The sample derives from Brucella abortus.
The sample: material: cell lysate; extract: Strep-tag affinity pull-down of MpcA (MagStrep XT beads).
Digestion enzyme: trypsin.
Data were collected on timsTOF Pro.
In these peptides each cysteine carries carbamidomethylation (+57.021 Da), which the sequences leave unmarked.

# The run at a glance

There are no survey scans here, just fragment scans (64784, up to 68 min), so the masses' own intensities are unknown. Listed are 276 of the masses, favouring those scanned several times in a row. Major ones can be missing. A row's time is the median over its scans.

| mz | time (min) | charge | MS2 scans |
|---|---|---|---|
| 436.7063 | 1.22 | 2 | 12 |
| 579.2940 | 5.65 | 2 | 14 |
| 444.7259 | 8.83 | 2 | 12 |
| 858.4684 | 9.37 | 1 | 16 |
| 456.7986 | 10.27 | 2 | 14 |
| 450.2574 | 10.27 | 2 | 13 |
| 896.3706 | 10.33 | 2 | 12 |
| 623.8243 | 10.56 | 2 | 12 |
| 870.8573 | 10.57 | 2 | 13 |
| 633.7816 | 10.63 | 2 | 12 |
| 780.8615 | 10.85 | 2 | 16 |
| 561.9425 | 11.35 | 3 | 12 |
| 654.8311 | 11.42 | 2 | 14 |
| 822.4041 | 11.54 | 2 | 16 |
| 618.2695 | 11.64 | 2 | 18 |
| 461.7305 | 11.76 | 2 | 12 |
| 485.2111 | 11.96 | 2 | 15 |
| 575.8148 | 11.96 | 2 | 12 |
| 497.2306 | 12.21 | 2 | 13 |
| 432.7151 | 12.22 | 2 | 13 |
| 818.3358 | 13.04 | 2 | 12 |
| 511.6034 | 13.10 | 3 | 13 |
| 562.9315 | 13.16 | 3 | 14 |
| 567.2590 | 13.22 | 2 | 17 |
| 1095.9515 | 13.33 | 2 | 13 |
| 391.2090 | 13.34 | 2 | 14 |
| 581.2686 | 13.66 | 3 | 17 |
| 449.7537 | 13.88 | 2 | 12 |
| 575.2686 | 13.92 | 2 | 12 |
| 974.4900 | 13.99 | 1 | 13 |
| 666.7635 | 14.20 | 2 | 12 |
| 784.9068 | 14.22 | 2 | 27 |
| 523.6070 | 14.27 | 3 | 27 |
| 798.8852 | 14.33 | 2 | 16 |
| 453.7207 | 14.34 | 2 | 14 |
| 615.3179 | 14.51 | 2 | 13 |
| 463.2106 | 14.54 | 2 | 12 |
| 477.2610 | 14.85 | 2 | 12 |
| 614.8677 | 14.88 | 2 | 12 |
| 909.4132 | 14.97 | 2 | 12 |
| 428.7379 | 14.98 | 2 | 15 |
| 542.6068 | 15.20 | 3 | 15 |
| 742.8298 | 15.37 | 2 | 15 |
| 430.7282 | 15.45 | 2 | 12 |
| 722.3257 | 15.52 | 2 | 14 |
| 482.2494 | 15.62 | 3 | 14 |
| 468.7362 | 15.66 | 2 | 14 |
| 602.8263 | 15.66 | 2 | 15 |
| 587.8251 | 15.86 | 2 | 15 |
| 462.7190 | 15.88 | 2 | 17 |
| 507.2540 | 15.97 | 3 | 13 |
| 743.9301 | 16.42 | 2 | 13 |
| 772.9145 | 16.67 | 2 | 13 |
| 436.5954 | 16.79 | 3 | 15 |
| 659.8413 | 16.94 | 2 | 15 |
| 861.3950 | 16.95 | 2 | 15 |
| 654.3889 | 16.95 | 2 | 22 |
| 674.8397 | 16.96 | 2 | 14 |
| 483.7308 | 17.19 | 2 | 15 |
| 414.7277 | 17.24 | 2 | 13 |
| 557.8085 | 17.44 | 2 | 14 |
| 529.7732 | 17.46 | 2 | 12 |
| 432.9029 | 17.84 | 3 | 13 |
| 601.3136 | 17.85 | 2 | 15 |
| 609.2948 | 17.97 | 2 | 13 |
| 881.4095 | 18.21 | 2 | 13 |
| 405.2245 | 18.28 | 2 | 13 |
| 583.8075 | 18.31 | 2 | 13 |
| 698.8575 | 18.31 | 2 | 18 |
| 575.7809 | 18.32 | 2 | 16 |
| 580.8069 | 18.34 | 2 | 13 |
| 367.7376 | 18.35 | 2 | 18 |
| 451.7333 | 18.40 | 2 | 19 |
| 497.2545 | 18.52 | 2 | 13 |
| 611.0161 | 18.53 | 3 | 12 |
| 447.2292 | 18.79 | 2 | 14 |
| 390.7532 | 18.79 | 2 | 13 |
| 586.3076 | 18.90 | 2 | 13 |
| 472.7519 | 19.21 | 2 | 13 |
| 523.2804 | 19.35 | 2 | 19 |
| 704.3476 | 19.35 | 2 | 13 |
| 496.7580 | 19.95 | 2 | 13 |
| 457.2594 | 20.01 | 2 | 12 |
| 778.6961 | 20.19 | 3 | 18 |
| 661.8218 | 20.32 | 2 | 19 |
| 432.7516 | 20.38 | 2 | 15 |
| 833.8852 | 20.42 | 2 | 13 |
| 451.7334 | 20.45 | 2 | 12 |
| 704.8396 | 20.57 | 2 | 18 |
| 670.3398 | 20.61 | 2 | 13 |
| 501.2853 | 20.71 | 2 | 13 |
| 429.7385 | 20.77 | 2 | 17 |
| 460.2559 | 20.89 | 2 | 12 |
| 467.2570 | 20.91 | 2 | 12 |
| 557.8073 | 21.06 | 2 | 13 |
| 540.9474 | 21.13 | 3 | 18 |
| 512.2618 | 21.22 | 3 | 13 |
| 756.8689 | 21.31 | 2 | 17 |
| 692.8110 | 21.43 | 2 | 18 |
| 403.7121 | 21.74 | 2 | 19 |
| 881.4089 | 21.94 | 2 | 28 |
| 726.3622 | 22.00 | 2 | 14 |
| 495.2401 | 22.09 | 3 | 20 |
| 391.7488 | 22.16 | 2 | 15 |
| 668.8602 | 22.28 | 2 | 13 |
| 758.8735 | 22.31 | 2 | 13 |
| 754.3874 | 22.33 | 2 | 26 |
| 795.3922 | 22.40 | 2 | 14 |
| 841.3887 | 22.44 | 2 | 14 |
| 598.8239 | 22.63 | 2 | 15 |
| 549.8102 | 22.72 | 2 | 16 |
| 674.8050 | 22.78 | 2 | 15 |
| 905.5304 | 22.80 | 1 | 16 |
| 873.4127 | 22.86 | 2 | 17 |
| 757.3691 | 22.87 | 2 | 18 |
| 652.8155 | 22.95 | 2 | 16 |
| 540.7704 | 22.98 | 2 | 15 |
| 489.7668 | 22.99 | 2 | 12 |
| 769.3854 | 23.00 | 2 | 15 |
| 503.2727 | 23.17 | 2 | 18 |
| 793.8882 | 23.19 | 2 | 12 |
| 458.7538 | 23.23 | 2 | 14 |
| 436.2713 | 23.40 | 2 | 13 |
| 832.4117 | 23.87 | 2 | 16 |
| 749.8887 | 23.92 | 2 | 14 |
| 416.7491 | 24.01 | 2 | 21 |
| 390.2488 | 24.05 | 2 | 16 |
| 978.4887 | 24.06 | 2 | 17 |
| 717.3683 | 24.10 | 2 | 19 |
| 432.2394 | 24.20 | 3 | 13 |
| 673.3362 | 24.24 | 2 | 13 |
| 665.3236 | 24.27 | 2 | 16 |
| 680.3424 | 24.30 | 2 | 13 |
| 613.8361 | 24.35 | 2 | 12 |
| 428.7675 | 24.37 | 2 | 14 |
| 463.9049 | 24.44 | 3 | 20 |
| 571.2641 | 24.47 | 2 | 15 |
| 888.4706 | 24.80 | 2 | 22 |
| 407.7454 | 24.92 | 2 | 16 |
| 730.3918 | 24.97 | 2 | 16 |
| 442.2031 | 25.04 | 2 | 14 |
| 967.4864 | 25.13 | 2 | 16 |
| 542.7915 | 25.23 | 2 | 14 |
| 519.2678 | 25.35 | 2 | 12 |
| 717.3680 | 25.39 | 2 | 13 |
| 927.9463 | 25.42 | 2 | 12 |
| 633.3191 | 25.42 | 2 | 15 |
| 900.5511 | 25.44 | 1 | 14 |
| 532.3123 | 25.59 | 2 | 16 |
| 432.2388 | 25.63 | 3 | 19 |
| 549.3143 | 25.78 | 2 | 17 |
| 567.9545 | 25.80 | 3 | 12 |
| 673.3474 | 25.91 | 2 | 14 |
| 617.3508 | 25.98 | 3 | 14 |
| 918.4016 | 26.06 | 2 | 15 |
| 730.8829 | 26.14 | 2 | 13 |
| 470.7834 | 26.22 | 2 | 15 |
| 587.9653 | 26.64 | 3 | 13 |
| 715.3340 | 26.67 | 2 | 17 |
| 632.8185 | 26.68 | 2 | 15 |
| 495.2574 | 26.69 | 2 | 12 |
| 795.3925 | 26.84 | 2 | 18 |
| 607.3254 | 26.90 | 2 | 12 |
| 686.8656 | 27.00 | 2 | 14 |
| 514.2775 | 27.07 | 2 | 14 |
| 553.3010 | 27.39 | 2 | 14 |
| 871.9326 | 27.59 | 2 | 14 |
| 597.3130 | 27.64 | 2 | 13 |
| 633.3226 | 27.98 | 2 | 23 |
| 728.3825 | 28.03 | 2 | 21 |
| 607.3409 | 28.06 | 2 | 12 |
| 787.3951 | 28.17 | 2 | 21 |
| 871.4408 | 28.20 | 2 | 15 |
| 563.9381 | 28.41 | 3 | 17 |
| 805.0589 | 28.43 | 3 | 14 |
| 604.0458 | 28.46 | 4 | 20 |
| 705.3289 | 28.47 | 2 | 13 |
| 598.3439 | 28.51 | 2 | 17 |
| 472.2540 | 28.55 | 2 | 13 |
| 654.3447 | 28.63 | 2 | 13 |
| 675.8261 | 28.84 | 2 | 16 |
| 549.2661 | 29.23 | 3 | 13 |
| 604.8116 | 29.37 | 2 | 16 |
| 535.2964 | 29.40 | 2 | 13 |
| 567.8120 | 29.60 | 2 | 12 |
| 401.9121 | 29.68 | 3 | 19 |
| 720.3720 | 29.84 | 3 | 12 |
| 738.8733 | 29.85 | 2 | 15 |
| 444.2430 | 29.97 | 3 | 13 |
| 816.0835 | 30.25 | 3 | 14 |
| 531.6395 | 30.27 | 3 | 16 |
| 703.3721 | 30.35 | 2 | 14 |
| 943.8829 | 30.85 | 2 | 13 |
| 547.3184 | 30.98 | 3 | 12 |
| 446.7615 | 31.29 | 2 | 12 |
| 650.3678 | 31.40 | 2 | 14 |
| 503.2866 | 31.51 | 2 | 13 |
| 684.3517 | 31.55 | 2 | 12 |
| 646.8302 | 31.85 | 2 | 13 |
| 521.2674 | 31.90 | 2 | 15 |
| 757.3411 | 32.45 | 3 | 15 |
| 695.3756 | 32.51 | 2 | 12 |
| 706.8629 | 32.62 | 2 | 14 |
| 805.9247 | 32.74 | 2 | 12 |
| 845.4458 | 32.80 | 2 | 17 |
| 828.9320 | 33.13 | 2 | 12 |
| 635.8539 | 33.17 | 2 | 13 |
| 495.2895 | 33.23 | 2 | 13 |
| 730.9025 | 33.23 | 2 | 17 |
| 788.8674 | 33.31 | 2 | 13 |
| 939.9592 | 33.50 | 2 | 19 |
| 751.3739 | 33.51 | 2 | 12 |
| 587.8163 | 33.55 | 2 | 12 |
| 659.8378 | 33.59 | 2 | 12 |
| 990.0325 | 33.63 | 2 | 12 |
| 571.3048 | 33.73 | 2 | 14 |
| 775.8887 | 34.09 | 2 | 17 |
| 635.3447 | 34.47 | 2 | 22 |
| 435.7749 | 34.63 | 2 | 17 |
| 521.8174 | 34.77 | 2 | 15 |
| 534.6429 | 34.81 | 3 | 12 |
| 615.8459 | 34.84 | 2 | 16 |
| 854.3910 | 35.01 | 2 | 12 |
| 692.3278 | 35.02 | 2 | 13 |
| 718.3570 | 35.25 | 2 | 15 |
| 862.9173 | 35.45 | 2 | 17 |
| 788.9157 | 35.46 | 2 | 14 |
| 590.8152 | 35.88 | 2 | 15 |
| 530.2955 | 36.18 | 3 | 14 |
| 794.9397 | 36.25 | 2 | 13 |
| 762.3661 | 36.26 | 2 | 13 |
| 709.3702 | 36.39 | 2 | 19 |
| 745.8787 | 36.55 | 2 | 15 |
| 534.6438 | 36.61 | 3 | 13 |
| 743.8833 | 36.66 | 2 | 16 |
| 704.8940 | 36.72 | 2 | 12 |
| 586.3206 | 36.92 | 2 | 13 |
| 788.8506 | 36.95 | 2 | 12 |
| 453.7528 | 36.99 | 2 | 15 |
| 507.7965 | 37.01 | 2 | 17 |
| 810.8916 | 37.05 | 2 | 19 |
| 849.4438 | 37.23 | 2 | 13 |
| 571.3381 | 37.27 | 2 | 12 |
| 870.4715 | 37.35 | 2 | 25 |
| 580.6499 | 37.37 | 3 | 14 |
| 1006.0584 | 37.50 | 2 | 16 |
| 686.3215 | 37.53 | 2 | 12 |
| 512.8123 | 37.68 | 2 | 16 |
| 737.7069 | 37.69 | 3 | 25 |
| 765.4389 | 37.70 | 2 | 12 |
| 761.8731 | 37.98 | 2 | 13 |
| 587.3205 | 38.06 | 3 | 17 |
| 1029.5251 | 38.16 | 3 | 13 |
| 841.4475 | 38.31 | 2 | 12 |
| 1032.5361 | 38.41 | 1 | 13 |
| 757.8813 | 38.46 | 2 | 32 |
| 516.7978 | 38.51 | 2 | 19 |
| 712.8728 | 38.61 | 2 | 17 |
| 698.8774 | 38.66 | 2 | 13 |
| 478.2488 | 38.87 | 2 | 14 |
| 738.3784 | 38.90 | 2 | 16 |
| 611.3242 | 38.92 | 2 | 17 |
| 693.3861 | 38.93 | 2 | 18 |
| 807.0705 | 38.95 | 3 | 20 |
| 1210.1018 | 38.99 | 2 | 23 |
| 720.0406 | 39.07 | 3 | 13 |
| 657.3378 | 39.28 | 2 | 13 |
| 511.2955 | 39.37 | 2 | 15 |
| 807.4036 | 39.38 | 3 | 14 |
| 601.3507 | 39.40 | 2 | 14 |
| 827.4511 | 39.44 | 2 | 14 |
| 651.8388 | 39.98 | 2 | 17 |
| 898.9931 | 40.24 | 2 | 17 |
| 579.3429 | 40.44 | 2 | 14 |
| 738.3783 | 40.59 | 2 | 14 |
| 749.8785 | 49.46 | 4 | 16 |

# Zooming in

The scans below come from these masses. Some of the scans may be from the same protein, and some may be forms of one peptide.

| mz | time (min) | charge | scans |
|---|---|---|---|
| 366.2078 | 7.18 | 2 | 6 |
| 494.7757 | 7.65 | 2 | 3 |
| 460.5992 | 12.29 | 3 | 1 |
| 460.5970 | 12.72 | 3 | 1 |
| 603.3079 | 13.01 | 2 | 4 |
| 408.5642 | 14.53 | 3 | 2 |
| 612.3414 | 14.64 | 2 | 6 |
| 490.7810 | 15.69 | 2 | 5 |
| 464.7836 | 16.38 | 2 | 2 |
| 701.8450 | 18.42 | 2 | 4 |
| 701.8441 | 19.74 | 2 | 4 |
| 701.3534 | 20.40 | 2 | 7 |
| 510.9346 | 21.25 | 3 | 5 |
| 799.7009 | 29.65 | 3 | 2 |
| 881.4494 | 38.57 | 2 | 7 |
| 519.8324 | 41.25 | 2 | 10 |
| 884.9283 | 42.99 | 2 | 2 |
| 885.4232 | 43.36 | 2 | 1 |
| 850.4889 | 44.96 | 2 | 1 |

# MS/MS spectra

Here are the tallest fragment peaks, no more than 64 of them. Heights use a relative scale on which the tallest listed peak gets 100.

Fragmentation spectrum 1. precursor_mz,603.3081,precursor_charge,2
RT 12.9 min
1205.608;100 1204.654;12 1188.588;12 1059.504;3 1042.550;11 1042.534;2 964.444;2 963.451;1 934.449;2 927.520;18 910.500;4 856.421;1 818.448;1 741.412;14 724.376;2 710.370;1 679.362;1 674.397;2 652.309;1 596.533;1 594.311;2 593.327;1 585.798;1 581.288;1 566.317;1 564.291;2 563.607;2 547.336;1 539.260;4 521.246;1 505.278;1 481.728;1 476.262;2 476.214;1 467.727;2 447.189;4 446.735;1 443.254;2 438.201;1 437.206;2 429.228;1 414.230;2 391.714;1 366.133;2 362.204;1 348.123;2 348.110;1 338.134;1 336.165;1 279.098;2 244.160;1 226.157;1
Labelled peaks:
547.336: y(4)
741.412: y(6)
927.520: y(8)
1042.550: y(9)
279.098: b(2)
366.133: b(3)
481.728: b(8) 2+
1059.504: b(9)
226.157: y(2)-H2O
910.500: y(8)-NH3
348.123: b(3)-H2O
447.189: b(4)-H2O
521.246: b(9)-H2O 2+
338.134: a(3)
594.311: prec-H2O 2+
1205.608: prec
Peptide candidates:
- YDSVHGRFPK	0.99

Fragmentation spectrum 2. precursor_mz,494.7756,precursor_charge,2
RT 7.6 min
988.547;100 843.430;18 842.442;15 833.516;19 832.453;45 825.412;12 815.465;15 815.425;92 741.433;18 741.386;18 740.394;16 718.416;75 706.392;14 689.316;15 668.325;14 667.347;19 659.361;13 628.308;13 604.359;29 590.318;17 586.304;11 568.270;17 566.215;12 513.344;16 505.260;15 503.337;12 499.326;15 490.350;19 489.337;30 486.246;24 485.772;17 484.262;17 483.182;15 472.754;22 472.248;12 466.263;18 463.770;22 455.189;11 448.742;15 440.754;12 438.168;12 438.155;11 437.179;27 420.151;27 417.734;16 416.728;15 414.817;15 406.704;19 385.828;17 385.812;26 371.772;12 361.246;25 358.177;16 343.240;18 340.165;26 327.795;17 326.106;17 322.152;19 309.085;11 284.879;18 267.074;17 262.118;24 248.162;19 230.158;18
Labelled peaks:
248.162: y(2)
361.246: y(3)
489.337: y(4)
604.359: y(5)
718.416: y(6)
832.453: y(7)
416.728: y(7) 2+
466.263: y(8) 2+
628.308: b(6)
741.386: b(7)
842.442: b(8)
343.240: y(3)-H2O
815.425: y(7)-NH3
483.182: b(5)-NH3
825.412: b(8)-NH3
485.772: prec-H2O 2+
988.547: prec
Peptide candidates:
- GVNNDKLTK	0.99

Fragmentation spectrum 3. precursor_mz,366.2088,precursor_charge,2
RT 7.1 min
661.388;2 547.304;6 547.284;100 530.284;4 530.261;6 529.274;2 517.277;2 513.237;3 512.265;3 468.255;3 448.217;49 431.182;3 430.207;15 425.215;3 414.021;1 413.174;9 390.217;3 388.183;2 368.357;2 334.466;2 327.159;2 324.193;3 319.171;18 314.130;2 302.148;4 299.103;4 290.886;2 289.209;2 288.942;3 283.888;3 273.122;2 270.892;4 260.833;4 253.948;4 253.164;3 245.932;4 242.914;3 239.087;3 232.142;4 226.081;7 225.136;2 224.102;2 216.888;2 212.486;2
Labelled peaks:
232.142: y(2)
319.171: y(3)
448.217: y(4)
547.284: y(5)
302.148: y(3)-NH3
430.207: y(4)-H2O
431.182: y(4)-NH3
529.274: y(5)-H2O
530.261: y(5)-NH3
Peptide candidates:
- AIVESGR	0.98

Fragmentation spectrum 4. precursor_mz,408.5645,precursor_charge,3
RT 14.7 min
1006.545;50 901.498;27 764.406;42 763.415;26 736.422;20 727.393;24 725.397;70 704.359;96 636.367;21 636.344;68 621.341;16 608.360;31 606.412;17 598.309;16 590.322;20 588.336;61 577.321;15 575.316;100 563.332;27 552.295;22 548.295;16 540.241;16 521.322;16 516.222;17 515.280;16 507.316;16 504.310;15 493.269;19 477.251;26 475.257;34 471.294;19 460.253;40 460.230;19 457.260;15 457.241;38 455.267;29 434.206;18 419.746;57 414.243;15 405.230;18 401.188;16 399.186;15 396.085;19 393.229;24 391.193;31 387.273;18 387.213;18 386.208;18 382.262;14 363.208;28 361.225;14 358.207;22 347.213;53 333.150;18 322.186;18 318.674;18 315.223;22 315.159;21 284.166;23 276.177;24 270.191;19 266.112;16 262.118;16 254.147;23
Labelled peaks:
475.257: y(5)
588.336: y(6)
725.397: y(7)
363.208: y(7) 2+
419.746: y(8) 2+
455.267: y(9) 2+
386.208: b(4)
636.344: b(6)
318.674: b(6) 2+
1006.545: b(10)
457.241: y(5)-H2O
608.360: a(6)
393.229: AALH internal
Peptide candidates:
- DKAALHLEAGAK	0.99

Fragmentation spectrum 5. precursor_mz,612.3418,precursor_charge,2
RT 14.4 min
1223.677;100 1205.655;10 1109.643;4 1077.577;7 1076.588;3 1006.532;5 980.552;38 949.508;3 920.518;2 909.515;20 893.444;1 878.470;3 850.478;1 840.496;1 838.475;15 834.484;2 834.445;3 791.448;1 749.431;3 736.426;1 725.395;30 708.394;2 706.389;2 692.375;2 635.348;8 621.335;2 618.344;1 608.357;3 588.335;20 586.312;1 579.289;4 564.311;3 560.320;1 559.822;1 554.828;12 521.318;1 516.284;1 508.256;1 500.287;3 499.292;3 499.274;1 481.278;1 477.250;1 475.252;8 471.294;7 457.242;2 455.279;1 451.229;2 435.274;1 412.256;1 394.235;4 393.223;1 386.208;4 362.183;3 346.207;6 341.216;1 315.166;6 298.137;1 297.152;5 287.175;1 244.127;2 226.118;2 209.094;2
Same neutral mass as scan 4, in a different charge state and at about the same time. Shared peaks include that scan's b(4), b(10), y(5), y(6) and y(7).
Labelled peaks:
346.207: y(4)
475.252: y(5)
588.335: y(6)
725.395: y(7)
838.475: y(8)
909.515: y(9)
980.552: y(10)
554.828: y(11) 2+
244.127: b(2)
315.166: b(3)
386.208: b(4)
499.292: b(5)
749.431: b(7)
878.470: b(8)
949.508: b(9)
1006.532: b(10)
1077.577: b(11)
457.242: y(5)-H2O
226.118: b(2)-H2O
297.152: b(3)-H2O
298.137: b(3)-NH3
481.278: b(5)-H2O
618.344: b(6)-H2O
287.175: a(3)
471.294: a(5)
850.478: a(8)
1223.677: prec
393.223: AALH internal
435.274: ALHL internal
451.229: HLEA internal
Peptide candidates:
- DKAALHLEAGAK	0.99

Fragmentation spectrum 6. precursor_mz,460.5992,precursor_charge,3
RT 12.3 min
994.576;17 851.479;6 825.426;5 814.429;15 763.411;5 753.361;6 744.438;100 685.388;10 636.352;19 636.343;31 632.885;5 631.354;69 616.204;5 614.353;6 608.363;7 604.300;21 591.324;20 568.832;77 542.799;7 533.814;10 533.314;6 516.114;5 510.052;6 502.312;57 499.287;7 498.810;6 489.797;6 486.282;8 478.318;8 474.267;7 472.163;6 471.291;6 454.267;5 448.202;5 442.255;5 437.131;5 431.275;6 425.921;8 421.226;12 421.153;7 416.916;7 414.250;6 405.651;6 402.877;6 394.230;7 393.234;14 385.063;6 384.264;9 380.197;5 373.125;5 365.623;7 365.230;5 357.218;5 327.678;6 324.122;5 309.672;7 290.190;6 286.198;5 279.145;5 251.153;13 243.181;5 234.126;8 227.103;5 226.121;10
Relative to scan 4, the neutral mass is about 156.10 Da heavier. Shared peaks include that scan's b(6). Shifted by that mass, divided by the ion's charge: scan 4's y(5) to 631.354 (y(6) here), y(6) to 744.438 (y(7) here), y(9) 2+ to 533.314 (y(10) 2+ here).
Labelled peaks:
431.275: y(4)
502.312: y(5)
631.354: y(6)
744.438: y(7)
994.576: y(9)
533.314: y(10) 2+
568.832: y(11) 2+
632.885: y(12) 2+
499.287: b(5)
636.343: b(6)
414.250: y(4)-NH3
226.121: b(2)-H2O
227.103: b(2)-NH3
309.672: b(6)-H2O 2+
471.291: a(5)
251.153: LH internal
380.197: HLE internal
384.264: KAAL internal
Peptide candidates:
- DKAALHLEAGAKR	0.99

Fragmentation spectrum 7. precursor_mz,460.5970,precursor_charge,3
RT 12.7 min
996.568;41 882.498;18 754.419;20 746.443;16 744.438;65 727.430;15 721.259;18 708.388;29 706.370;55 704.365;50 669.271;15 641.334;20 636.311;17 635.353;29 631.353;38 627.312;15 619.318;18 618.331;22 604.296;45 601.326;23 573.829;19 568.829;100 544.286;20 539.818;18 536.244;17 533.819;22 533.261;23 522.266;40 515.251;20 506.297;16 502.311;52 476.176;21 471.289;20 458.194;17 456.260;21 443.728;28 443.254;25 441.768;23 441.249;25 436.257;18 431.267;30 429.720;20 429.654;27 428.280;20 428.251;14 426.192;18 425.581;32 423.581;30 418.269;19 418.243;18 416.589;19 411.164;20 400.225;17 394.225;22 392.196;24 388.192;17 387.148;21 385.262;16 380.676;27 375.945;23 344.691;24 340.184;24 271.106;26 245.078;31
The same precursor as scan 6 and at about the same time. The peaks in common include that scan's y(4), y(5), y(6), y(7) and y(11) 2+.
Labelled peaks:
431.267: y(4)
502.311: y(5)
631.353: y(6)
744.438: y(7)
441.249: y(8) 2+
568.829: y(11) 2+
618.331: b(6)-H2O
619.318: b(6)-NH3
Peptide candidates:
- DKAALHLEAGAKR	0.99

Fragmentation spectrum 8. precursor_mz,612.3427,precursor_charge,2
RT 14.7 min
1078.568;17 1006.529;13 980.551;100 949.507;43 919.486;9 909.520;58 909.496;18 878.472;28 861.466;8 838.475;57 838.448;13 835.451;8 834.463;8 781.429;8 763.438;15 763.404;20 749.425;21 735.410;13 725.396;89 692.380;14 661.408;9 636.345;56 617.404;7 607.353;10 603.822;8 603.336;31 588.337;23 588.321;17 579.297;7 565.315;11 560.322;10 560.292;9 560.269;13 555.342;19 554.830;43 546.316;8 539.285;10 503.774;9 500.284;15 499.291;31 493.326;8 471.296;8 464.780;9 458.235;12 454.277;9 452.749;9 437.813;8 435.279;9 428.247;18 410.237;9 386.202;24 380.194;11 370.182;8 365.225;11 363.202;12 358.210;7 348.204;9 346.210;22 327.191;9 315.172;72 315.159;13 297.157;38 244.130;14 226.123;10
Same neutral mass as scan 4, in a different charge state and at about the same time. The peaks in common include that scan's b(4), b(6), b(10), y(6), y(7) and y(7) 2+.
Labelled peaks:
346.210: y(4)
588.337: y(6)
725.396: y(7)
363.202: y(7) 2+
838.475: y(8)
909.520: y(9)
980.551: y(10)
554.830: y(11) 2+
244.130: b(2)
315.172: b(3)
386.202: b(4)
499.291: b(5)
636.345: b(6)
749.425: b(7)
878.472: b(8)
949.507: b(9)
1006.529: b(10)
503.774: b(10) 2+
539.285: b(11) 2+
546.316: y(11)-NH3 2+
297.157: b(3)-H2O
358.210: a(4)
471.296: a(5)
603.336: prec-H2O 2+
603.822: prec-NH3 2+
380.194: HLE internal
Peptide candidates:
- DKAALHLEAGAK	0.99

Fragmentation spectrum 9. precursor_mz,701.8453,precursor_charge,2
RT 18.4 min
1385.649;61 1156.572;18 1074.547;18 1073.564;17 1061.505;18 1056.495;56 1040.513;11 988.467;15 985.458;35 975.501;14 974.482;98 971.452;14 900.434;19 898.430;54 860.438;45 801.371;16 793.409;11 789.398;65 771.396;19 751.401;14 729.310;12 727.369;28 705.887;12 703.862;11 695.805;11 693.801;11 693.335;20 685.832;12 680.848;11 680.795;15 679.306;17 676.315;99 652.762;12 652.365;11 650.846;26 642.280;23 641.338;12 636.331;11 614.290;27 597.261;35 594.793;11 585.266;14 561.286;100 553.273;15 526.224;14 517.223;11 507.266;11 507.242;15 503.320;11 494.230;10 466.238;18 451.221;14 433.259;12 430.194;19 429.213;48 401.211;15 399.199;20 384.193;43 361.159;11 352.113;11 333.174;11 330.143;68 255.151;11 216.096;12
Labelled peaks:
333.174: y(3)
561.286: y(5)
676.315: y(6)
789.398: y(7)
860.438: y(8)
974.482: y(9)
1073.564: y(10)
216.096: b(3)
330.143: b(4)
429.213: b(5)
614.290: b(7)
727.369: b(8)
971.452: b(10)
771.396: y(7)-H2O
526.224: b(6)-NH3
597.261: b(7)-NH3
693.335: prec-NH3 2+
399.199: NVNA internal
Peptide candidates:
- SAGNVNAIN[+0.9840]EVDAK	0.99

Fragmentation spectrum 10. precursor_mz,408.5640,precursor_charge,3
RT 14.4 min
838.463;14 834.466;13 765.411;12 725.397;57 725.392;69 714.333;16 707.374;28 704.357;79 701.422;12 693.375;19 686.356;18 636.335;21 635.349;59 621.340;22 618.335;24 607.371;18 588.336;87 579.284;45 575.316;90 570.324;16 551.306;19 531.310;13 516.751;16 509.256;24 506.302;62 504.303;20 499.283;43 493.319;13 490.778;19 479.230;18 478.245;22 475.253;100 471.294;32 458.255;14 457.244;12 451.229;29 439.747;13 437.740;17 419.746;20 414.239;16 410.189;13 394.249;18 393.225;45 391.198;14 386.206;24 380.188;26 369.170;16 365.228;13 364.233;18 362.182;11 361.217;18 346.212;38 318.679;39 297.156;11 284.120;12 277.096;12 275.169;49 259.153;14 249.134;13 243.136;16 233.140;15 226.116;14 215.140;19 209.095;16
Same neutral mass as scan 8, in a different charge state and at about the same time. The peaks in common include that scan's b(4), b(5), b(6), y(4), y(6), y(7) and y(8).
Labelled peaks:
275.169: y(3)
346.212: y(4)
475.253: y(5)
588.336: y(6)
725.392: y(7)
838.463: y(8)
419.746: y(8) 2+
490.778: y(10) 2+
386.206: b(4)
499.283: b(5)
636.335: b(6)
318.679: b(6) 2+
439.747: b(8) 2+
457.244: y(5)-H2O
570.324: y(6)-H2O
707.374: y(7)-H2O
226.116: b(2)-H2O
297.156: b(3)-H2O
369.170: b(4)-NH3
618.335: b(6)-H2O
471.294: a(5)
364.233: LHL internal
393.225: AALH internal
451.229: HLEA internal
Peptide candidates:
- DKAALHLEAGAK	0.99

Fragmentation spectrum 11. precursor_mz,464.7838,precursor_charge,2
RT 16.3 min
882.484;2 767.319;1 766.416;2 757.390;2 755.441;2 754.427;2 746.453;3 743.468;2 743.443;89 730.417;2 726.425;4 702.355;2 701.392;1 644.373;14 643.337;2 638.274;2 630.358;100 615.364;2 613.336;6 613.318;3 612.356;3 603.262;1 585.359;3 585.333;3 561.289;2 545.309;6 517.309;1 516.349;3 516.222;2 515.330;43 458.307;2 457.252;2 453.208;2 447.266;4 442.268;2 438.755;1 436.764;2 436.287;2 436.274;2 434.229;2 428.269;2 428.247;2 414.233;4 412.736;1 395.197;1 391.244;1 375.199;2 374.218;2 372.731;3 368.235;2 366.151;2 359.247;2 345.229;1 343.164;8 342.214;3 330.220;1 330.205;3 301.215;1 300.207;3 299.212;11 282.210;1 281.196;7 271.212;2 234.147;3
Labelled peaks:
458.307: y(4)
515.330: y(5)
630.358: y(6)
743.443: y(7)
436.274: y(8) 2+
299.212: b(3)
414.233: b(4)
342.214: y(3)-NH3
612.356: y(6)-H2O
613.336: y(6)-NH3
726.425: y(7)-NH3
281.196: b(3)-H2O
271.212: a(3)
343.164: DGVA internal
Peptide candidates:
- GKLDGVAIR	0.99

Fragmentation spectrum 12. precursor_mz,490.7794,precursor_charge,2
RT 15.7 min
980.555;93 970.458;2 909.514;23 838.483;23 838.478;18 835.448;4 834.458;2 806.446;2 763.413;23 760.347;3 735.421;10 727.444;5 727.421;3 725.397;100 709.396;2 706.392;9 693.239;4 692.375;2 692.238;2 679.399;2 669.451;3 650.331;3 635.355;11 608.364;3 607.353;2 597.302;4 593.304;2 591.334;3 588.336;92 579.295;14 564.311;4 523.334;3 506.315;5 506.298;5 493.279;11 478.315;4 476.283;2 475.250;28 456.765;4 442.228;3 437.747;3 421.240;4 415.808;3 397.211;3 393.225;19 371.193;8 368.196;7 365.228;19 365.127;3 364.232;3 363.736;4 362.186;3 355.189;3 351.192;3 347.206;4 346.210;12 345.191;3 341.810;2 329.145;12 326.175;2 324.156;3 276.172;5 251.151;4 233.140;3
Compared with scan 5, this peptide measures about 243.12 Da lighter. Recurring here: scan 5's y(4), y(5), y(6), y(7), y(8) and y(9). Moved by the same mass: that scan's b(7) to 506.315 (b(5) here), b(8) to 635.355 (b(6) here), b(9) to 706.392 (b(7) here), b(10) to 763.413 (b(8) here), b(11) to 834.458 (b(9) here).
Labelled peaks:
346.210: y(4)
475.250: y(5)
588.336: y(6)
725.397: y(7)
838.478: y(8)
909.514: y(9)
393.225: b(4)
506.315: b(5)
635.355: b(6)
706.392: b(7)
763.413: b(8)
834.458: b(9)
478.315: a(5)
735.421: a(8)
980.555: prec
251.151: LH internal
329.145: EAGA internal
371.193: LEAG internal
493.279: LHLE internal
Peptide candidates:
- AALHLEAGAK	0.99

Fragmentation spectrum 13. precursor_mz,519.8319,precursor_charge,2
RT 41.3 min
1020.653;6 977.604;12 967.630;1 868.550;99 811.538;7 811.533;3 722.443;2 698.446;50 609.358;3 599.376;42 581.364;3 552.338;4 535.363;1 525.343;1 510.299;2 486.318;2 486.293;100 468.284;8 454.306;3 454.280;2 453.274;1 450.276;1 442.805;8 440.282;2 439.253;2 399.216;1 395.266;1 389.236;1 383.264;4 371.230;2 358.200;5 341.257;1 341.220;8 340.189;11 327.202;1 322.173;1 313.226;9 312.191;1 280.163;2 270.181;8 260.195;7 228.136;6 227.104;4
Labelled peaks:
260.195: y(2)
389.236: y(3)
486.293: y(4)
599.376: y(5)
698.446: y(6)
811.533: y(7)
868.550: y(8)
967.630: y(9)
228.136: b(3)
341.220: b(4)
440.282: b(5)
371.230: y(3)-H2O
468.284: y(4)-H2O
581.364: y(5)-H2O
535.363: b(6)-H2O
313.226: a(4)
227.104: PE internal
270.181: VGL internal
340.189: LPE internal
383.264: GLVL internal
439.253: VLPE internal
453.274: LPEL internal
Peptide candidates:
- AVGLVLPELK	0.99

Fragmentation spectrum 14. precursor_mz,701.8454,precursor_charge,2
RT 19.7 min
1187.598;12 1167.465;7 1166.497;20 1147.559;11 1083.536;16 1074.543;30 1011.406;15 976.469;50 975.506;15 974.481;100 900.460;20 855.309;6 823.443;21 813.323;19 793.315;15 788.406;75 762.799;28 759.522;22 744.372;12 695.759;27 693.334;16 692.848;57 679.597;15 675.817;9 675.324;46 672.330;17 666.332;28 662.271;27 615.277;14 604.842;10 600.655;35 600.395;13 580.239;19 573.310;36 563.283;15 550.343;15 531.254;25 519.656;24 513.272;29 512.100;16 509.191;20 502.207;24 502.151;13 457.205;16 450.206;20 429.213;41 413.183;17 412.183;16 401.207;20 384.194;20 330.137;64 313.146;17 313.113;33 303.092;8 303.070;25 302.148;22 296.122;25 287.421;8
The same precursor as scan 9. A modification may sit on another residue here, which would move the fragments between the two sites. The peaks in common include scan 9's b(4), b(5) and y(9).
Labelled peaks:
675.324: y(6)
788.406: y(7)
974.481: y(9)
1187.598: y(11)
330.137: b(4)
429.213: b(5)
615.277: b(7)
313.113: b(4)-NH3
412.183: b(5)-NH3
302.148: a(4)
692.848: prec-H2O 2+
693.334: prec-NH3 2+
Peptide candidates:
- SAGNVN[+0.9840]AINEVDAK	0.65

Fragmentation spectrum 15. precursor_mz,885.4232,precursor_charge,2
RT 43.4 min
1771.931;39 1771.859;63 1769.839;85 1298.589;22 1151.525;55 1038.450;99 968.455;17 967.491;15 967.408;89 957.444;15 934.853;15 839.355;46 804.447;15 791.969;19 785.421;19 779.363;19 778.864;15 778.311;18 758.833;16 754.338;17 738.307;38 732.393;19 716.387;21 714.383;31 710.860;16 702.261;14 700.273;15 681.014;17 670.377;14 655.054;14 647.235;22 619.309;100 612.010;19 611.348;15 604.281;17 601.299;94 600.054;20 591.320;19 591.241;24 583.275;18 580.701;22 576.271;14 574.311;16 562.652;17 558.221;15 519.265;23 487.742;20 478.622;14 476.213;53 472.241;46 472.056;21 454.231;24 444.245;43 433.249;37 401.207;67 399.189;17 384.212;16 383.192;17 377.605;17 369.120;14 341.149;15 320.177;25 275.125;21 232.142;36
Labelled peaks:
232.142: y(2)
476.213: y(4)
591.241: y(5)
738.307: y(6)
839.355: y(7)
967.408: y(8)
1038.450: y(9)
1151.525: y(10)
576.271: y(10) 2+
1298.589: y(11)
401.207: b(4)
472.241: b(5)
619.309: b(6)
732.393: b(7)
383.192: b(4)-H2O
454.231: b(5)-H2O
601.299: b(6)-H2O
714.383: b(7)-H2O
785.421: b(8)-H2O
444.245: a(5)
1769.839: prec
Peptide candidates:
- TIADAFLAQTFDEN[+0.9840]GR	0.98

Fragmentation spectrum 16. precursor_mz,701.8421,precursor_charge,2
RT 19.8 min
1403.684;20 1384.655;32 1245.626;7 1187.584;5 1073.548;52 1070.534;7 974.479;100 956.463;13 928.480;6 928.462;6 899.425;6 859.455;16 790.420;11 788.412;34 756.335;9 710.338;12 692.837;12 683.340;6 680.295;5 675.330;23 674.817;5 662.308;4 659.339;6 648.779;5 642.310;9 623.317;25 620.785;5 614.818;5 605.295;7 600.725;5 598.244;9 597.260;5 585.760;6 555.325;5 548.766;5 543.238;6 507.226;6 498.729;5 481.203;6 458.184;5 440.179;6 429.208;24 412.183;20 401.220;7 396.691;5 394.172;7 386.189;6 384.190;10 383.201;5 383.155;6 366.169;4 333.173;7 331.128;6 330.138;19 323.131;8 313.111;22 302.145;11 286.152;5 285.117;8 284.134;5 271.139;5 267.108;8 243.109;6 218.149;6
The same precursor as scan 9. A modification may sit on another residue here, which would move the fragments between the two sites. Recurring here: that scan's b(4), b(5), y(3), y(9) and y(10).
Labelled peaks:
218.149: y(2)
333.173: y(3)
675.330: y(6)
788.412: y(7)
859.455: y(8)
974.479: y(9)
1073.548: y(10)
1187.584: y(11)
330.138: b(4)
429.208: b(5)
956.463: y(9)-H2O
313.111: b(4)-NH3
412.183: b(5)-NH3
597.260: b(7)-H2O
598.244: b(7)-NH3
710.338: b(8)-H2O
302.145: a(4)
692.837: prec-H2O 2+
243.109: AGN internal
271.139: GNV internal
458.184: NEVD internal
Peptide candidates:
- SAGNVN[+0.9840]AINEVDAK	0.99

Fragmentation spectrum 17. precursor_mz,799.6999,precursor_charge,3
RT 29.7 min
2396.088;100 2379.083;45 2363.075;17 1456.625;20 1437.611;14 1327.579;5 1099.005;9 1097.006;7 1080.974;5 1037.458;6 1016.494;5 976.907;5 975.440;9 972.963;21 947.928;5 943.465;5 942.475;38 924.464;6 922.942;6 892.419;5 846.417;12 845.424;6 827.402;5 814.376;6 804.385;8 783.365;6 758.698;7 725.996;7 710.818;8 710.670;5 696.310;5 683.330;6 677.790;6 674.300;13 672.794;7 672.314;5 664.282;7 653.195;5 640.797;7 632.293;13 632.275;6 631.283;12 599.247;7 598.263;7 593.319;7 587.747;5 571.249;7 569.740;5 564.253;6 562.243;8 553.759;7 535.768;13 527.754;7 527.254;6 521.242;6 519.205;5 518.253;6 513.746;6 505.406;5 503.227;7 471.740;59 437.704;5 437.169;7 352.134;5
Labelled peaks:
631.283: y(5)
845.424: y(7)
942.475: y(8)
471.740: y(8) 2+
535.768: y(9) 2+
672.314: y(12) 2+
972.963: y(17) 2+
1097.006: y(19) 2+
352.134: b(3)
804.385: b(7)
1327.579: b(12)
664.282: b(12) 2+
827.402: y(7)-H2O
924.464: y(8)-H2O
527.254: y(9)-NH3 2+
1437.611: b(13)-H2O
437.169: YTGD internal
527.754: y(9)-NH3 2+ iso1
Peptide candidates:
- GFM[+15.9949]TTIHSYTGDQPTLDTMHK	0.90

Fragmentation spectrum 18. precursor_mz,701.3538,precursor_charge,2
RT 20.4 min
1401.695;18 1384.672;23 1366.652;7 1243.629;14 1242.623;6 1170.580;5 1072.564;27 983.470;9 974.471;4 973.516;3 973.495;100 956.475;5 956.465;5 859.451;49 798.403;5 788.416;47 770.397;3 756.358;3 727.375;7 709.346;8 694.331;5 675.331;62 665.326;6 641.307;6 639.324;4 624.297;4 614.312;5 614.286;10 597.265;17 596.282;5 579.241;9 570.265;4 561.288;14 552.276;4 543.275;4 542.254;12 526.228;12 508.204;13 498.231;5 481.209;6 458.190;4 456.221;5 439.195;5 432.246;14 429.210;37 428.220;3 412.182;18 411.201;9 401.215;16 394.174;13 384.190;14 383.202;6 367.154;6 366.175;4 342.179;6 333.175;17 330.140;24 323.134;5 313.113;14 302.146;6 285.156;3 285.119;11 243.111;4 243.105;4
Relative to scan 16, this peptide measures about 0.98 Da lighter. Shared peaks include scan 16's b(4), b(5), y(3), y(6), y(7) and y(8). Moved by the same mass: scan 16's y(9) to 973.495, y(10) to 1072.564.
Labelled peaks:
333.175: y(3)
432.246: y(4)
561.288: y(5)
675.331: y(6)
788.416: y(7)
859.451: y(8)
973.495: y(9)
1072.564: y(10)
1243.629: y(12)
330.140: b(4)
429.210: b(5)
614.286: b(7)
727.375: b(8)
543.275: y(5)-H2O
770.397: y(7)-H2O
956.465: y(9)-NH3
313.113: b(4)-NH3
411.201: b(5)-H2O
412.182: b(5)-NH3
526.228: b(6)-NH3
596.282: b(7)-H2O
597.265: b(7)-NH3
302.146: a(4)
401.215: a(5)
1401.695: prec
243.111: AGN internal
285.156: VNA internal
342.179: AGNV internal
458.190: NEVD internal
Peptide candidates:
- SAGNVNAINEVDAK	0.99

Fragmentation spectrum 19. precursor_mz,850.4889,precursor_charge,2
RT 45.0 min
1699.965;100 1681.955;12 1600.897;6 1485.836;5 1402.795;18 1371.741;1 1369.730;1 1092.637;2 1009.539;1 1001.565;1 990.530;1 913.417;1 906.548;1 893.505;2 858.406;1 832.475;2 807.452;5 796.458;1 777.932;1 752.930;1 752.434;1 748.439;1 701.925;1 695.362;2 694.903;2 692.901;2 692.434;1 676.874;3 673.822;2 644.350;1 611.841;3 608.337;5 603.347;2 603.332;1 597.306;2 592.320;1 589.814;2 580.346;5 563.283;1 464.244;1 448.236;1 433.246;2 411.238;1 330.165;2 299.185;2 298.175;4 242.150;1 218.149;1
Labelled peaks:
218.149: y(2)
692.434: y(6)
807.452: y(7)
1092.637: y(10)
1402.795: y(13)
752.434: y(14) 2+
1600.897: y(15)
298.175: b(3)
608.337: b(6)
695.362: b(7)
893.505: b(9)
1369.730: b(13)
692.901: y(13)-H2O 2+
1485.836: y(14)-H2O
990.530: b(10)-H2O
580.346: a(6)
1699.965: prec
330.165: DLT internal
433.246: TFIA internal
752.930: y(14) 2+ iso1
Peptide candidates:
- VPTPNVSVVDLTFIAK	0.99

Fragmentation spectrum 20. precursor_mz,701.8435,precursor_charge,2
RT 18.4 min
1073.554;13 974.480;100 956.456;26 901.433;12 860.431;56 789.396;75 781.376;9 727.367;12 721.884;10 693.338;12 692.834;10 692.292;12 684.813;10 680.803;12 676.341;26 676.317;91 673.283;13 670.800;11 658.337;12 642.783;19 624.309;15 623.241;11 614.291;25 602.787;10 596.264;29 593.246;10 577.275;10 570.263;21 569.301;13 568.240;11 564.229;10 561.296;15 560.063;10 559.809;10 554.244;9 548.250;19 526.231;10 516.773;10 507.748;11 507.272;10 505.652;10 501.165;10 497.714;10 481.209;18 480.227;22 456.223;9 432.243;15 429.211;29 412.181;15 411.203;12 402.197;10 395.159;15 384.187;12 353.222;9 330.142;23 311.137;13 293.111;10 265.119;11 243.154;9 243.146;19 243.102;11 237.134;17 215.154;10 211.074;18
The same precursor as scan 16. A modification may sit on another residue here, which would move the fragments between the two sites. The peaks in common include scan 16's b(4), b(5), y(9) and y(10).
Labelled peaks:
432.243: y(4)
561.296: y(5)
676.317: y(6)
789.396: y(7)
860.431: y(8)
974.480: y(9)
1073.554: y(10)
658.337: y(13) 2+
330.142: b(4)
429.211: b(5)
614.291: b(7)
727.367: b(8)
956.456: y(9)-H2O
411.203: b(5)-H2O
412.181: b(5)-NH3
526.231: b(6)-NH3
692.834: prec-H2O 2+
693.338: prec-NH3 2+
Peptide candidates:
- SAGNVNAIN[+0.9840]EVDAK	0.98

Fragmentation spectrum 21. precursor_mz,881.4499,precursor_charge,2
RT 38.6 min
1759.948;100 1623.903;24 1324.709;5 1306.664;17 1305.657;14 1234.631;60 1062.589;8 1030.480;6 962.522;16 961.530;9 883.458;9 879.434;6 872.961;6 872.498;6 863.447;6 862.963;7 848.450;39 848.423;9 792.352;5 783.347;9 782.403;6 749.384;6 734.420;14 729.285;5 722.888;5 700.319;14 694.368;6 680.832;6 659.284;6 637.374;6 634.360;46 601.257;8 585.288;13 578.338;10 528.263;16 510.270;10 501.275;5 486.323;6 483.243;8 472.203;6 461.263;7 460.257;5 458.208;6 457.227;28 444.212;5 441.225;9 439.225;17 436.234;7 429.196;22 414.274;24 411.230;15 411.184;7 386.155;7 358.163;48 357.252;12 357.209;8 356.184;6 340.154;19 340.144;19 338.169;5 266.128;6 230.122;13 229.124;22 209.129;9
Labelled peaks:
357.252: y(3)
414.274: y(4)
634.360: y(6)
848.450: y(8)
961.530: y(9)
1062.589: y(10)
1234.631: y(12)
1305.657: y(13)
358.163: b(3)
457.227: b(4)
528.263: b(5)
585.288: b(6)
700.319: b(7)
694.368: y(14)-NH3 2+
340.154: b(3)-H2O
439.225: b(4)-H2O
783.347: b(8)-H2O
1306.664: y(13) iso1
Peptide candidates:
- EVEVAGDTIDVGYGPIK	0.99

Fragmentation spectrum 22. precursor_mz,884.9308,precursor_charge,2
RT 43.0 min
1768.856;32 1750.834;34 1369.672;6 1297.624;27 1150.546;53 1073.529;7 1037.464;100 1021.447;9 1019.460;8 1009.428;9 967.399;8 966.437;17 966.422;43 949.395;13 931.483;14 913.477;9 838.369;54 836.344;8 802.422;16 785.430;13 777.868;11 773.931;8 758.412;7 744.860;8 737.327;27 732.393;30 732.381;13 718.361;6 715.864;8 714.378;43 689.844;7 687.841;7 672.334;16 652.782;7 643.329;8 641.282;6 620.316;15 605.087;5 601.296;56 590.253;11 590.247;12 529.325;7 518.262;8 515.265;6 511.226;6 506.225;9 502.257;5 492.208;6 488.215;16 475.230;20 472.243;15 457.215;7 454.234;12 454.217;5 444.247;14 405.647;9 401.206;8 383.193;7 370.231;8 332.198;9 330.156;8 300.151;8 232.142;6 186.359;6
Relative to scan 15, the neutral mass is about 0.98 Da lighter. The peaks in common include scan 15's b(4), b(5), b(7) and y(2). Moved by the same mass: that scan's y(4) to 475.230, y(5) to 590.253, y(6) to 737.327, y(7) to 838.369, y(8) to 966.422.
Labelled peaks:
232.142: y(2)
475.230: y(4)
590.253: y(5)
737.327: y(6)
838.369: y(7)
966.422: y(8)
1037.464: y(9)
1150.546: y(10)
1297.624: y(11)
777.868: y(14) 2+
401.206: b(4)
472.243: b(5)
732.393: b(7)
931.483: b(9)
457.215: y(4)-H2O
949.395: y(8)-NH3
1019.460: y(9)-H2O
383.193: b(4)-H2O
454.234: b(5)-H2O
601.296: b(6)-H2O
714.378: b(7)-H2O
785.430: b(8)-H2O
913.477: b(9)-H2O
444.247: a(5)
1768.856: prec
332.198: AFL internal
492.208: QTFD internal
Peptide candidates:
- TIADAFLAQTFDENGR	0.99

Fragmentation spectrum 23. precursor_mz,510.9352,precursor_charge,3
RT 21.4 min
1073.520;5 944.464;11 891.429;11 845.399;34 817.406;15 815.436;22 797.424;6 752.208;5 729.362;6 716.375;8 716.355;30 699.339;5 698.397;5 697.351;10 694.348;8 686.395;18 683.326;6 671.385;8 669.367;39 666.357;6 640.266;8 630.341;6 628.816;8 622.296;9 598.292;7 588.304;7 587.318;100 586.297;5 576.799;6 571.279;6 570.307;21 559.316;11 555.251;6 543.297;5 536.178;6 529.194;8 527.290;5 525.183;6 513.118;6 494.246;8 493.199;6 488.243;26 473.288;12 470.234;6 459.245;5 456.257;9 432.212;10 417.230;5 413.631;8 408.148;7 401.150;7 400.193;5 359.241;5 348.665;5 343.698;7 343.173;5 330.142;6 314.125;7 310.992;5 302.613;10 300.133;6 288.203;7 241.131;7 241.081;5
Labelled peaks:
288.203: y(2)
359.241: y(3)
473.288: y(4)
686.395: y(6)
343.698: y(6) 2+
815.436: y(7)
488.243: b(4)
587.318: b(5)
716.355: b(6)
845.399: b(7)
944.464: b(8)
622.296: b(11) 2+
456.257: y(4)-NH3
570.307: y(5)-NH3
669.367: y(6)-NH3
797.424: y(7)-H2O
470.234: b(4)-H2O
699.339: b(6)-NH3
559.316: a(5)
817.406: a(7)
Peptide candidates:
- RETTVEEVNNAIR	0.99

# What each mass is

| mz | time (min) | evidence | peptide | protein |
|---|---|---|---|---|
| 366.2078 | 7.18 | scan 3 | AIVESGR | gap |
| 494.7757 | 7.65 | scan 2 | GVNNDKLTK | gap |
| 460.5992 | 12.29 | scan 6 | DKAALHLEAGAKR | gap |
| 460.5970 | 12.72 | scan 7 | DKAALHLEAGAKR | gap |
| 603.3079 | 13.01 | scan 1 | YDSVHGRFPK | gap |
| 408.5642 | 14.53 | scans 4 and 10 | DKAALHLEAGAK | gap |
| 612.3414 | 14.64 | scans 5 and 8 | DKAALHLEAGAK | gap |
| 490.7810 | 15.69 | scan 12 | AALHLEAGAK | gap |
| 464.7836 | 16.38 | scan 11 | GKLDGVAIR | gap |
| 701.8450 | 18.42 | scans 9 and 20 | SAGNVNAIN[+0.9840]EVDAK | eryI |
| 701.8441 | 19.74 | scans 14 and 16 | SAGNVN[+0.9840]AINEVDAK | eryI |
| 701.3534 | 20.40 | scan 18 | SAGNVNAINEVDAK | eryI |
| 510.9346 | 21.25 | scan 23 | RETTVEEVNNAIR | gap |
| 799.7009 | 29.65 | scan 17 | GFM[+15.9949]TTIHSYTGDQPTLDTMHK | gap |
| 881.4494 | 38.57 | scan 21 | EVEVAGDTIDVGYGPIK | gap |
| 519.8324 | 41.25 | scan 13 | AVGLVLPELK | gap |
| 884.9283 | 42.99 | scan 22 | TIADAFLAQTFDENGR | eryI |
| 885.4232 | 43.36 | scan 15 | TIADAFLAQTFDEN[+0.9840]GR | eryI |
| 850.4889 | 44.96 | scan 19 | VPTPNVSVVDLTFIAK | gap |

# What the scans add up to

- Scans 1, 2, 3, 4, 5, 6, 7, 8, 10, 11, 12, 13, 17, 19, 21 and 23: 12 peptides of Glyceraldehyde-3-phosphate dehydrogenase (gap, Q57BF2). These scans cover residues 20-26, 49-75, 106-118, 135-143, 174-194 and 216-263 of its 335 residues.
- Scans 9, 15, 16, 18, 20 and 22: 2 peptides of D-erythrulose-4-phosphate isomerase (eryI, Q9ZB26). These scans cover residues 118-147 of its 151 residues. Scan 14 may belong here too.